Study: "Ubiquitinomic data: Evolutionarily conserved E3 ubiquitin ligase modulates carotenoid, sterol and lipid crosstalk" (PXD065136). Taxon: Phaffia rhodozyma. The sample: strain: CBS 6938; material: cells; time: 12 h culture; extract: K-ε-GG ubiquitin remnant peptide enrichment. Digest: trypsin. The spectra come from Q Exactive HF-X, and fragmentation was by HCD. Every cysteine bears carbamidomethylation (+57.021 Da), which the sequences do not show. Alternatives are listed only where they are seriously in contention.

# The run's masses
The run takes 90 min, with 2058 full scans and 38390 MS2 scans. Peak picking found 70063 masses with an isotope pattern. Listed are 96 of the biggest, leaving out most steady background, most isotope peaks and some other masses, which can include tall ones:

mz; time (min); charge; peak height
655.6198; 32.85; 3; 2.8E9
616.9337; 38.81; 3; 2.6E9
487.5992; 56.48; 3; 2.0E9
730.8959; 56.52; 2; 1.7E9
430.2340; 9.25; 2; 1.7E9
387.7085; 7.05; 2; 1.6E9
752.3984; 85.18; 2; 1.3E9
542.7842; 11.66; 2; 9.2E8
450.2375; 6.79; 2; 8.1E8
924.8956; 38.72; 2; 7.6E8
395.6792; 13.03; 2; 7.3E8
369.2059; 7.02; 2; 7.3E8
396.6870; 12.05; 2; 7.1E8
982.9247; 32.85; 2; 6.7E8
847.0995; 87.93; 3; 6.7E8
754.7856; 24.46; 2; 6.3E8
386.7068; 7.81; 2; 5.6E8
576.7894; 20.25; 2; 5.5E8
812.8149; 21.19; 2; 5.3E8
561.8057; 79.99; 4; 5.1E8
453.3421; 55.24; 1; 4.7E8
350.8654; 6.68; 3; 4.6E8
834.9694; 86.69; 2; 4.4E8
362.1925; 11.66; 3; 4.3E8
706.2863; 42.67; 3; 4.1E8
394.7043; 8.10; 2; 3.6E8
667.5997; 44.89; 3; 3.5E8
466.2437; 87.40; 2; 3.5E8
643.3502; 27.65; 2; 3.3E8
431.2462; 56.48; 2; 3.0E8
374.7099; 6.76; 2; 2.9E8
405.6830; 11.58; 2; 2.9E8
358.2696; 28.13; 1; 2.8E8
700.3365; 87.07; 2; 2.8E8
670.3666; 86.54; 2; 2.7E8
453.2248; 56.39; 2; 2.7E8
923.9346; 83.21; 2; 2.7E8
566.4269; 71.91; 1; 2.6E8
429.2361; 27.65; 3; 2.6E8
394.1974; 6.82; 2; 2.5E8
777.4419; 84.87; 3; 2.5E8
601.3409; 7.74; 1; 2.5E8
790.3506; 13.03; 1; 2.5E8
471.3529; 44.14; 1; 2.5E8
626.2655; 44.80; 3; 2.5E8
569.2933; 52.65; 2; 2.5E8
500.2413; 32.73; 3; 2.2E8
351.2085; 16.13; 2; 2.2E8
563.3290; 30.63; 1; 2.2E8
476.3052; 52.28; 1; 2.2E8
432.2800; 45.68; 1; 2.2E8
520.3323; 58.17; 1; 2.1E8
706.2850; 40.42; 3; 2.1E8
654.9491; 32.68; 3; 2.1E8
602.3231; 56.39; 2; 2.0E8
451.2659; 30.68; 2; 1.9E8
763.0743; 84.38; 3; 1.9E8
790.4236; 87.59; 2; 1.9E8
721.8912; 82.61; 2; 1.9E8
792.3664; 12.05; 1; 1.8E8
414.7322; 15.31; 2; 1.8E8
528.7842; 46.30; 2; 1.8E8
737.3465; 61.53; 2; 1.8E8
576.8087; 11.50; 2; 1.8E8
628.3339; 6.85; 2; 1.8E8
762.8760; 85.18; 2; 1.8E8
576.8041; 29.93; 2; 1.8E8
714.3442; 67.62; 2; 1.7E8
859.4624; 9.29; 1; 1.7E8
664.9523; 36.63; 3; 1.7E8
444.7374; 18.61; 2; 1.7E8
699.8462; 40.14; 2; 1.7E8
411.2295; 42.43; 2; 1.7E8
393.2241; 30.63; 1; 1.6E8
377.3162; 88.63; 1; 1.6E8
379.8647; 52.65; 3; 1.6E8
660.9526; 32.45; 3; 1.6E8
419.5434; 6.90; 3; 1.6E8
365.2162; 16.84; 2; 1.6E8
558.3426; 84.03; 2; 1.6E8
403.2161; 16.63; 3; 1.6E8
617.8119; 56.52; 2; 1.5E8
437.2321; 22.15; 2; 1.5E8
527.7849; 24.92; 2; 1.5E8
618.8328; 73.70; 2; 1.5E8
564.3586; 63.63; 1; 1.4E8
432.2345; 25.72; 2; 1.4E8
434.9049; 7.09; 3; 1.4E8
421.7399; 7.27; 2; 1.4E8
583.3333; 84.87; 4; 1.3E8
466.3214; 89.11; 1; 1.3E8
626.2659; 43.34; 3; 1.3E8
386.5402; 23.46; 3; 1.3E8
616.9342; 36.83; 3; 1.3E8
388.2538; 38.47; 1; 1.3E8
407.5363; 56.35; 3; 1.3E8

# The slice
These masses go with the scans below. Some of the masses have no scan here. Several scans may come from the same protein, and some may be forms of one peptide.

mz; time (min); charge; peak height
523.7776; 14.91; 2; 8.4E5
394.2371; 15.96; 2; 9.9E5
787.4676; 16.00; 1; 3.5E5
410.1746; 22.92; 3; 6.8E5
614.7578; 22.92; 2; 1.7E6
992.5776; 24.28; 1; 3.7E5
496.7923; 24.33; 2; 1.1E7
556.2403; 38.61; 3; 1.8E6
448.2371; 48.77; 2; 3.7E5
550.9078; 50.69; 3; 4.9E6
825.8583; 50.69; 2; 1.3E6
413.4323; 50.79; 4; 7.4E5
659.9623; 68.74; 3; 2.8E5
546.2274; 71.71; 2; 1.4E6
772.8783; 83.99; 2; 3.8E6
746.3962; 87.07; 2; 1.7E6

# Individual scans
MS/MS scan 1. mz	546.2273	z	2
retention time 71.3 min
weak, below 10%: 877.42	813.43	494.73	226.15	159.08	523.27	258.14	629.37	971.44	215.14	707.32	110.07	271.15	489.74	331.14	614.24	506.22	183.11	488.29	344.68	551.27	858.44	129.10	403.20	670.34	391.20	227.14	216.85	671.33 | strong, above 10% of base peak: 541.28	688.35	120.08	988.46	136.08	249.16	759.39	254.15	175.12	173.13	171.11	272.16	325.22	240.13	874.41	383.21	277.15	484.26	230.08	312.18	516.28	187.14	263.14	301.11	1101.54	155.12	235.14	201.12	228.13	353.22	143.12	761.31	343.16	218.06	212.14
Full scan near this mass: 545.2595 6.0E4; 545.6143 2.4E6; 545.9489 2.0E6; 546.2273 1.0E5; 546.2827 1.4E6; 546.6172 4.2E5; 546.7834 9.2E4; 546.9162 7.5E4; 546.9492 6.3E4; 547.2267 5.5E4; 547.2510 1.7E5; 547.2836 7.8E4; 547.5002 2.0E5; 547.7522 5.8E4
Possible sequences:
1. CGIFCCFK 0.90
Protein: asparagine synthase (glutamine-hydrolyzing) (A0A0F7SJB0, Phaffia rhodozyma)
Peak identities:
mz,ion
120.08,imm F
277.15,y(2)-NH3
761.31,y(5)
218.06,b(2)
331.14,b(3)
614.24,y(4)
129.10,y(1)-H2O
Probably mixed in: LGTVYINDAFGTAHR (3+, m/z 545.61): b(2) 171.11, y(1) 175.12, b(3) 272.16, y(2) 312.18, y(3) 383.21, y(4) 484.26, y(5) 541.28, y(6) 688.35, y(7) 759.39, y(8) 874.41, y(9) 988.46, y(10) 1101.54

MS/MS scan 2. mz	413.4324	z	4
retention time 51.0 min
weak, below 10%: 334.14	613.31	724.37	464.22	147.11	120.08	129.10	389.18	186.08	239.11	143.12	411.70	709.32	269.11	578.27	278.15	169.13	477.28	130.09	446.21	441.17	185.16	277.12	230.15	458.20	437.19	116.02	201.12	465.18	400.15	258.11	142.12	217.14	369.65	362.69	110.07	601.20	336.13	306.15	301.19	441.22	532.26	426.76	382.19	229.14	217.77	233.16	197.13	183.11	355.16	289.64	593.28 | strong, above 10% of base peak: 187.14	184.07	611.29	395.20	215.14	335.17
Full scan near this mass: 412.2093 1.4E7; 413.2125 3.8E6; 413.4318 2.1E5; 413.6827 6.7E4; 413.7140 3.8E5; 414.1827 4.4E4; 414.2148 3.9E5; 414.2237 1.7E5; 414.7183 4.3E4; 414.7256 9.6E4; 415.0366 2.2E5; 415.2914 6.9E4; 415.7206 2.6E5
Possible sequences:
1. THSDCEVIMHMYK 0.90
Protein: asparagine synthase (glutamine-hydrolyzing) (A0A0F7SJB0, Phaffia rhodozyma)
Peak identities:
mz,ion
147.11,y(1)
129.10,y(1)-H2O
239.11,b(2)
411.70,y(6)++
709.32,y(5)
578.27,y(4)
130.09,y(1)-NH3
441.17,b(4)
110.07,imm H
601.20,b(5)
441.22,y(3)
355.16,y(5)++
289.64,y(4)++

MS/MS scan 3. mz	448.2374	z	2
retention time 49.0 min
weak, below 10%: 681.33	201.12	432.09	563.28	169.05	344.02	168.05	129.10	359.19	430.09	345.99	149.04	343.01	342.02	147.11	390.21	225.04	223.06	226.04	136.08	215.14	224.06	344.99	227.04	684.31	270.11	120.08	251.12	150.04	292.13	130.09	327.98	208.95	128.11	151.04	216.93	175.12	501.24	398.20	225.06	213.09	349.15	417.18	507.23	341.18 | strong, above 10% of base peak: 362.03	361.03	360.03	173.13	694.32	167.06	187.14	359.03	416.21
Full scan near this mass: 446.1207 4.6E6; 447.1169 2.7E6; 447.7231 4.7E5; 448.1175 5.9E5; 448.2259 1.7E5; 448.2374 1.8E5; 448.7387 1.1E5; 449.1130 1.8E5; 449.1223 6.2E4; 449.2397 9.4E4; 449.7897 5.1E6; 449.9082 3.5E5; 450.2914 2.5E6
Possible sequences: none found

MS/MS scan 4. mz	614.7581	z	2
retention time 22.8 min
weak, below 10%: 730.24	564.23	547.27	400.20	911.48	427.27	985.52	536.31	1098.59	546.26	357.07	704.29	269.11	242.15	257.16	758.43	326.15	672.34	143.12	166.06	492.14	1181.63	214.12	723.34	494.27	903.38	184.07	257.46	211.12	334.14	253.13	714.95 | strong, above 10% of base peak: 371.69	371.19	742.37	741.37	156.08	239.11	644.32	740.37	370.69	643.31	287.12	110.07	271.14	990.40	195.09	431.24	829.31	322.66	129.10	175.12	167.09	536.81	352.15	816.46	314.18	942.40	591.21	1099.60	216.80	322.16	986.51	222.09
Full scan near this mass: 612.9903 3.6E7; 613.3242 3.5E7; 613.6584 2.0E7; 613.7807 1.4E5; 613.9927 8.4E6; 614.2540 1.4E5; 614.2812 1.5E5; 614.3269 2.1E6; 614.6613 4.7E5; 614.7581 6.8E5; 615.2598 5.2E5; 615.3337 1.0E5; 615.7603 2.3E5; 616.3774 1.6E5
Compared with scan 2, the neutral mass is about 422.20 Da lighter. Recurring here: scan 2's b(2). Moved by the same mass: that scan's y(4) to 156.08 (y(1) here), y(5) to 287.12 (y(2) here).
Possible sequences:
1. THSDCEVIMH 0.99
Protein: asparagine synthase (glutamine-hydrolyzing) (A0A0F7SJB0, Phaffia rhodozyma)
Peak identities:
mz,ion
156.08,y(1)
239.11,b(2)
287.12,y(2)
110.07,imm H
990.40,y(8)
829.31,b(7)
942.40,b(8)
730.24,b(6)
564.23,y(9)++
400.20,y(3)
269.11,y(2)-H2O
326.15,b(3)
492.14,internal-SDCE
903.38,y(7)
211.12,a(2)

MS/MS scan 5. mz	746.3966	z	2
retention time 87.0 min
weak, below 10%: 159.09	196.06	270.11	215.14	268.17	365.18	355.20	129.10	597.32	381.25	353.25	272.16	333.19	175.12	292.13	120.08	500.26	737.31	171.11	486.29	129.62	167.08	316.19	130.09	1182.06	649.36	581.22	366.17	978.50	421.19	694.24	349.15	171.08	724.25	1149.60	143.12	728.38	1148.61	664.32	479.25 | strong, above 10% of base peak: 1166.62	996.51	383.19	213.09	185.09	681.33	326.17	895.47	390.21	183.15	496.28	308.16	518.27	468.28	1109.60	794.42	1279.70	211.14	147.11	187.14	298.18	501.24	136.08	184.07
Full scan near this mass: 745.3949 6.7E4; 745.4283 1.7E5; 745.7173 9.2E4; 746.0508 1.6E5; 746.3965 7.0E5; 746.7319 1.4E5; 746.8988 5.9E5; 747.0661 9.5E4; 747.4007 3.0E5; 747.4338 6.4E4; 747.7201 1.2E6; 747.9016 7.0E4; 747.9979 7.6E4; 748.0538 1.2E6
Possible sequences:
1. DPIGITTLYQGWK 0.99
Protein: asparagine synthase (glutamine-hydrolyzing) (A0A0F7SJB0, Phaffia rhodozyma)
Peak identities:
mz,ion
1166.62,y(10)
996.51,y(8)
383.19,b(4)
213.09,b(2)
185.09,a(2)
681.33,y(5)
326.17,b(3)
895.47,y(7)
390.21,y(3)
183.15,internal-PI-CO
496.28,b(5)
308.16,b(3)-H2O
518.27,y(4)
468.28,a(5)
1109.60,y(9)
794.42,y(6)
1279.70,y(11)
211.14,internal-PI
147.11,y(1)
187.14,internal-IT-CO
298.18,a(3)
501.24,y(4)-NH3
136.08,imm Y
159.09,imm W
215.14,internal-IT
268.17,internal-PIG
365.18,b(4)-H2O
355.20,a(4)
129.10,y(1)-H2O
597.32,b(6)
381.25,internal-PIGI
272.16,internal-GIT
333.19,y(2)
292.13,internal-YQ
500.26,y(4)-H2O
171.11,internal-IG
316.19,internal-ITT
130.09,y(1)-NH3
978.50,y(8)-H2O
349.15,internal-YQG
1149.60,y(10)-NH3
143.12,internal-IG-CO
1148.61,y(10)-H2O
479.25,internal-TTLY

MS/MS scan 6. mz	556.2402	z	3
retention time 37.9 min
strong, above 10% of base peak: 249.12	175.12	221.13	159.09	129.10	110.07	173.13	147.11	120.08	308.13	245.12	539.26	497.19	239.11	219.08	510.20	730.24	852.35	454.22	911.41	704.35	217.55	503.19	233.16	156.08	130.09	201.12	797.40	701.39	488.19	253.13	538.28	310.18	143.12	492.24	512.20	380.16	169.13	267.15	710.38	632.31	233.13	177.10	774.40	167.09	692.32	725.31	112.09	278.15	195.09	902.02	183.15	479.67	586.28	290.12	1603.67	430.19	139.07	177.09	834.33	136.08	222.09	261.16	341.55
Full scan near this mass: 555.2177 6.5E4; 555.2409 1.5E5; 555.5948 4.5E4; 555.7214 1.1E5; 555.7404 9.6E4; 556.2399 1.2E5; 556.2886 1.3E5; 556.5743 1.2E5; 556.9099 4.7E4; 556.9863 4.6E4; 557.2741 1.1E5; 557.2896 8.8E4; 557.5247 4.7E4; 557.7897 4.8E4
Relative to scan 2, the neutral mass is about 16.00 Da heavier. Recurring here: that scan's b(2) and y(1). Shifted by that mass: scan 2's y(5) to 725.31.
Possible sequences:
1. THSDCEVIM[+15.9949]HMYK 0.65
2. THSDCEVIMHM[+15.9949]YK 0.25
The site of the modification is ambiguous.
Protein: asparagine synthase (glutamine-hydrolyzing) (A0A0F7SJB0, Phaffia rhodozyma)
Peak identities for the leading candidate:
mz,ion
129.10,y(1)-H2O
110.07,imm H
147.11,y(1)
239.11,b(2)
730.24,b(6)
130.09,y(1)-NH3
310.18,y(2)
774.40,y(6)-CH4SO
725.31,y(5)
136.08,imm Y

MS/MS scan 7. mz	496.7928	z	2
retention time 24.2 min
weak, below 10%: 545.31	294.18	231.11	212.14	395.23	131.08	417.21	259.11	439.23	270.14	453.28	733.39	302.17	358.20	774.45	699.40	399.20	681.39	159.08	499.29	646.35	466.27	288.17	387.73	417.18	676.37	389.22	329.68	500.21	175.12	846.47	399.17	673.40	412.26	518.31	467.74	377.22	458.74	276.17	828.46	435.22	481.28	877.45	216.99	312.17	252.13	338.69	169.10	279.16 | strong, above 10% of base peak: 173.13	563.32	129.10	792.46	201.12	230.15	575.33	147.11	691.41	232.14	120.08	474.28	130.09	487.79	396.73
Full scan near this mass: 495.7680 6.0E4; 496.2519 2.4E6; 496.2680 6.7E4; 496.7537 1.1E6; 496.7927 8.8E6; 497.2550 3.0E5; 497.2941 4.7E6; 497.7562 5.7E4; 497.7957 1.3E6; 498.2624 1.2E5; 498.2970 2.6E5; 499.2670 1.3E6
Possible sequences:
1. SLTKPATFK 0.99
Protein: asparagine synthase (glutamine-hydrolyzing) (A0A0F7SJB0, Phaffia rhodozyma)
Peak identities:
mz,ion
173.13,a(2)
563.32,y(5)
129.10,y(1)-H2O
792.46,y(7)
201.12,b(2)
230.15,internal-TK
147.11,y(1)
691.41,y(6)
120.08,imm F
130.09,y(1)-NH3
487.79,p-H2O++
396.73,y(7)++
545.31,y(5)-H2O
294.18,y(2)
212.14,internal-TK-H2O
395.23,y(3)
417.21,internal-PATF
270.14,internal-PAT
453.28,y(8)++
302.17,b(3)
774.45,y(7)-H2O
699.40,b(7)
681.39,b(7)-H2O
466.27,y(4)
387.73,y(7)-H2O++
846.47,b(8)
673.40,y(6)-H2O
412.26,b(4)-H2O
377.22,y(3)-H2O
276.17,y(2)-H2O
828.46,b(8)-H2O
252.13,internal-PAT-H2O
169.10,internal-PA

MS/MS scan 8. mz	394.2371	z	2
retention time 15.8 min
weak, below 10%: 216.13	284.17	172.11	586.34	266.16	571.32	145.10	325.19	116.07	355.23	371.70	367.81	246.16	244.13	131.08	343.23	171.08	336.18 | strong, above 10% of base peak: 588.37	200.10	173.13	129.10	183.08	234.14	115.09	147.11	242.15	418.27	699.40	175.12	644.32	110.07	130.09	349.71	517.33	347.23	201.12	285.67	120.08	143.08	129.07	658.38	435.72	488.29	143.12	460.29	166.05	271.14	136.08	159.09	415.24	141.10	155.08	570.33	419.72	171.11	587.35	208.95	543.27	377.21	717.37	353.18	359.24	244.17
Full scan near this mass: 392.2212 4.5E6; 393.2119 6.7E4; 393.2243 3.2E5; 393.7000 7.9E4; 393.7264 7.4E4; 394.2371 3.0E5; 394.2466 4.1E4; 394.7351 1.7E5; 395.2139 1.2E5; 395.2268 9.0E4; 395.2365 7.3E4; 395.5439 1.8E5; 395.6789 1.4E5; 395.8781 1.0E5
Possible sequences:
1. AQAVALSK 0.99
Protein: asparagine synthase (glutamine-hydrolyzing) (A0A0F7SJB0, Phaffia rhodozyma)
Peak identities:
mz,ion
588.37,y(6)
200.10,b(2)
129.10,y(1)-H2O
183.08,b(2)-NH3
234.14,y(2)
147.11,y(1)
242.15,internal-AVA
418.27,y(4)
699.40,y(7)-NH3
130.09,y(1)-NH3
349.71,y(7)-H2O++
517.33,y(5)
347.23,y(3)
201.12,y(4)-NH3++
143.12,internal-AV-CO
271.14,b(3)
171.11,internal-AV
353.18,b(4)-NH3
216.13,y(2)-H2O
172.11,a(2)
355.23,internal-AVAL

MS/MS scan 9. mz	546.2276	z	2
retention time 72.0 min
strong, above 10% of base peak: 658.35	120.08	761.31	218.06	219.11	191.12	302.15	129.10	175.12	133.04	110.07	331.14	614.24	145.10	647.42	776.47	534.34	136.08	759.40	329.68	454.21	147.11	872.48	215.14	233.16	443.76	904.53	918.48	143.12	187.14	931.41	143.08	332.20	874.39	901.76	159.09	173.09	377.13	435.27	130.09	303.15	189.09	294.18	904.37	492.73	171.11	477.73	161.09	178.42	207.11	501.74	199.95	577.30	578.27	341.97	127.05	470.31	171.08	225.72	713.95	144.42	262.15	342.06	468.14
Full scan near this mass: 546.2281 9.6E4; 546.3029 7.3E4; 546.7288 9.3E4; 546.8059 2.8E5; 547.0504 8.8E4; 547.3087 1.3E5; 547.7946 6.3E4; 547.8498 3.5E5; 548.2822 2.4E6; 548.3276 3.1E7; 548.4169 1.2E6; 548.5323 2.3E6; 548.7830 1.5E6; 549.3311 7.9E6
Same precursor as scan 1. The peaks in common include scan 1's b(2), b(3), y(4) and y(5).
Possible sequences:
1. CGIFCCFK 0.99
Protein: asparagine synthase (glutamine-hydrolyzing) (A0A0F7SJB0, Phaffia rhodozyma)
Peak identities:
mz,ion
120.08,imm F
761.31,y(5)
218.06,b(2)
129.10,y(1)-H2O
133.04,a(1)
331.14,b(3)
614.24,y(4)
454.21,y(3)
147.11,y(1)
931.41,y(7)
874.39,y(6)
130.09,y(1)-NH3
303.15,a(3)
294.18,y(2)
468.14,internal-FCC

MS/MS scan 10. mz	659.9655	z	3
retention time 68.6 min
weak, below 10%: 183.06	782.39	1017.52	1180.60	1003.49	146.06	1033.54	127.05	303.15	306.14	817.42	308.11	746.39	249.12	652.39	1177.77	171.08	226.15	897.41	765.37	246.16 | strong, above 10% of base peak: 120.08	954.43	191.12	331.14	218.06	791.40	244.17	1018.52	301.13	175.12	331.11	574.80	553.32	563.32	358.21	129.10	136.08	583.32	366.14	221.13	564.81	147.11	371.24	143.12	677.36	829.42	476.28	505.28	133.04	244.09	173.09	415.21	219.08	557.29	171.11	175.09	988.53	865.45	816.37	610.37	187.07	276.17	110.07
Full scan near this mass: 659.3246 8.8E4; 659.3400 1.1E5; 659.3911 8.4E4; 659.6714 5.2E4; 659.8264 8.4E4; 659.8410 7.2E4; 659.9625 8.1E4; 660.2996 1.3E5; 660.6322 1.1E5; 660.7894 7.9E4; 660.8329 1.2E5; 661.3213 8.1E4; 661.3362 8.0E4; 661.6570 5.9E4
Against scan 9, this peptide measures about 886.43 Da heavier. The peaks in common include that scan's b(2) and b(3). Moved by the same mass: that scan's y(1) to 1033.54 (y(8) here), y(2) to 1180.60 (y(9) here).
Possible sequences:
1. CGIFCCFK[+114.0429]NNSSITR 0.99
Protein: asparagine synthase (glutamine-hydrolyzing) (A0A0F7SJB0, Phaffia rhodozyma)
Peak identities:
mz,ion
120.08,imm F
331.14,b(3)
218.06,b(2)
791.40,y(7)
175.12,y(1)
563.32,y(5)
371.24,y(3)-H2O
677.36,y(6)
476.28,y(4)
133.04,a(1)
276.17,y(2)
1180.60,y(9)
1033.54,y(8)
303.15,a(3)
Probably mixed in: AVFGEAYPDPVR (2+, m/z 660.83): b(2) 171.11, y(5) 583.32, y(6) 746.39, y(7) 817.42, y(9) 1003.49

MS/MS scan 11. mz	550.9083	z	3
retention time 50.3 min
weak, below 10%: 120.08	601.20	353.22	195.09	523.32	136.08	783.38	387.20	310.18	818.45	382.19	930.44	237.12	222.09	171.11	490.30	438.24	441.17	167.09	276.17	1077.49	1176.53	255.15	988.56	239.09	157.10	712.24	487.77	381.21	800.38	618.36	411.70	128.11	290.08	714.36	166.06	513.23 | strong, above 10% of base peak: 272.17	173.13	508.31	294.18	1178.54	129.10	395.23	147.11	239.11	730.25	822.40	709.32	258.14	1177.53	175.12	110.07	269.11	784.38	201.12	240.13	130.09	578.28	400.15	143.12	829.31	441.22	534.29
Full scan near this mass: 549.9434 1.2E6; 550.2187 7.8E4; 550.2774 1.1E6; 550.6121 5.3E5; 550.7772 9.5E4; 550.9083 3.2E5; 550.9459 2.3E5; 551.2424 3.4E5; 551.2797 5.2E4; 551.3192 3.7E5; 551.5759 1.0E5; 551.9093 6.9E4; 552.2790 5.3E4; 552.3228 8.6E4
Same neutral mass as scan 2, in a different charge state. Shared peaks include scan 2's b(2), b(4), b(5), y(1), y(3), y(4), y(5) and y(6)++.
Possible sequences:
1. THSDCEVIMHMYK 0.99
Protein: asparagine synthase (glutamine-hydrolyzing) (A0A0F7SJB0, Phaffia rhodozyma)
Peak identities:
mz,ion
129.10,y(1)-H2O
147.11,y(1)
239.11,b(2)
730.25,b(6)
822.40,y(6)
709.32,y(5)
110.07,imm H
130.09,y(1)-NH3
578.28,y(4)
400.15,internal-MHM
829.31,b(7)
441.22,y(3)
601.20,b(5)
136.08,imm Y
310.18,y(2)
382.19,internal-IMH
441.17,b(4)
712.24,b(6)-H2O
411.70,y(6)++
513.23,internal-IMHM

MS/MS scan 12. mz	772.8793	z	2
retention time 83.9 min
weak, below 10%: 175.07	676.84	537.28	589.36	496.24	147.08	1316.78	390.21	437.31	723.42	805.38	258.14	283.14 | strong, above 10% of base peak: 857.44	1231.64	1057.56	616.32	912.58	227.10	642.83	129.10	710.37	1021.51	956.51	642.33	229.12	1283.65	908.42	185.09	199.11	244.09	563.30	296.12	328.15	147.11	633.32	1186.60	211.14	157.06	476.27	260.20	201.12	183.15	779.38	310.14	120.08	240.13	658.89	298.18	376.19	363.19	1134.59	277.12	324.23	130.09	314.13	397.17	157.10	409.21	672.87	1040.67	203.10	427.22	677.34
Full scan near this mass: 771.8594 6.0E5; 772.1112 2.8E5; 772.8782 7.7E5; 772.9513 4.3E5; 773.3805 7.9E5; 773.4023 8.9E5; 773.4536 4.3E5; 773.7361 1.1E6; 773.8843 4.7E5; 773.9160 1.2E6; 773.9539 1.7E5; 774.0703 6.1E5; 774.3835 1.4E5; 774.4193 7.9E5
Possible sequences:
1. SSSPETVFFSSELK 0.99
Protein: asparagine synthase (glutamine-hydrolyzing) (A0A0F7SJB0, Phaffia rhodozyma)
Peak identities:
mz,ion
857.44,y(7)
1057.56,y(9)
642.83,y(11)++ isotope
129.10,y(1)-H2O
710.37,y(6)
956.51,y(8)
642.33,y(11)++
1283.65,y(11)
244.09,b(3)-H2O
563.30,y(5)
296.12,internal-SPE-H2O
328.15,internal-PET
147.11,y(1)
633.32,y(11)-H2O++
1186.60,y(10)
157.06,b(2)-H2O
476.27,y(4)
260.20,y(2)
310.14,internal-PET-H2O
120.08,imm F
130.09,y(1)-NH3
314.13,internal-SPE
427.22,internal-PETV
677.34,y(12)-H2O++ isotope
175.07,b(2)
676.84,y(12)-H2O++
147.08,a(2)

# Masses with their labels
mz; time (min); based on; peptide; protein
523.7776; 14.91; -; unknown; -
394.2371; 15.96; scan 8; AQAVALSK; asparagine synthase (glutamine-hydrolyzing) (A0A0F7SJB0)
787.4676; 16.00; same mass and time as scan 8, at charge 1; AQAVALSK; asparagine synthase (glutamine-hydrolyzing) (A0A0F7SJB0)
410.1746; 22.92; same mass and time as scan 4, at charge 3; THSDCEVIMH; asparagine synthase (glutamine-hydrolyzing) (A0A0F7SJB0)
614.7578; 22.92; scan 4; THSDCEVIMH; asparagine synthase (glutamine-hydrolyzing) (A0A0F7SJB0)
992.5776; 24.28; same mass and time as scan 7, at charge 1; SLTKPATFK; asparagine synthase (glutamine-hydrolyzing) (A0A0F7SJB0)
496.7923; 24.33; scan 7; SLTKPATFK; asparagine synthase (glutamine-hydrolyzing) (A0A0F7SJB0)
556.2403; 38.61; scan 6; THSDCEVIM[+15.9949]HMYK (site uncertain); asparagine synthase (glutamine-hydrolyzing) (A0A0F7SJB0)
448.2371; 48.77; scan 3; unknown; -
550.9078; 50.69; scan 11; THSDCEVIMHMYK; asparagine synthase (glutamine-hydrolyzing) (A0A0F7SJB0)
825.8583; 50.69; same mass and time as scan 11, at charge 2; THSDCEVIMHMYK; asparagine synthase (glutamine-hydrolyzing) (A0A0F7SJB0)
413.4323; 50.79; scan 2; THSDCEVIMHMYK; asparagine synthase (glutamine-hydrolyzing) (A0A0F7SJB0)
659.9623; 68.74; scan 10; CGIFCCFK[+114.0429]NNSSITR; asparagine synthase (glutamine-hydrolyzing) (A0A0F7SJB0)
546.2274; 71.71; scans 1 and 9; CGIFCCFK; asparagine synthase (glutamine-hydrolyzing) (A0A0F7SJB0)
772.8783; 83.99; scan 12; SSSPETVFFSSELK; asparagine synthase (glutamine-hydrolyzing) (A0A0F7SJB0)
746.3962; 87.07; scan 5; DPIGITTLYQGWK; asparagine synthase (glutamine-hydrolyzing) (A0A0F7SJB0)

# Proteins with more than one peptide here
- Scans 1, 2, 4, 5, 6, 7, 8, 9, 10, 11 and 12: 8 peptides of asparagine synthase (glutamine-hydrolyzing) (A0A0F7SJB0, Phaffia rhodozyma). These scans cover residues 2-24, 87-108 and 142-168 of its 598 residues.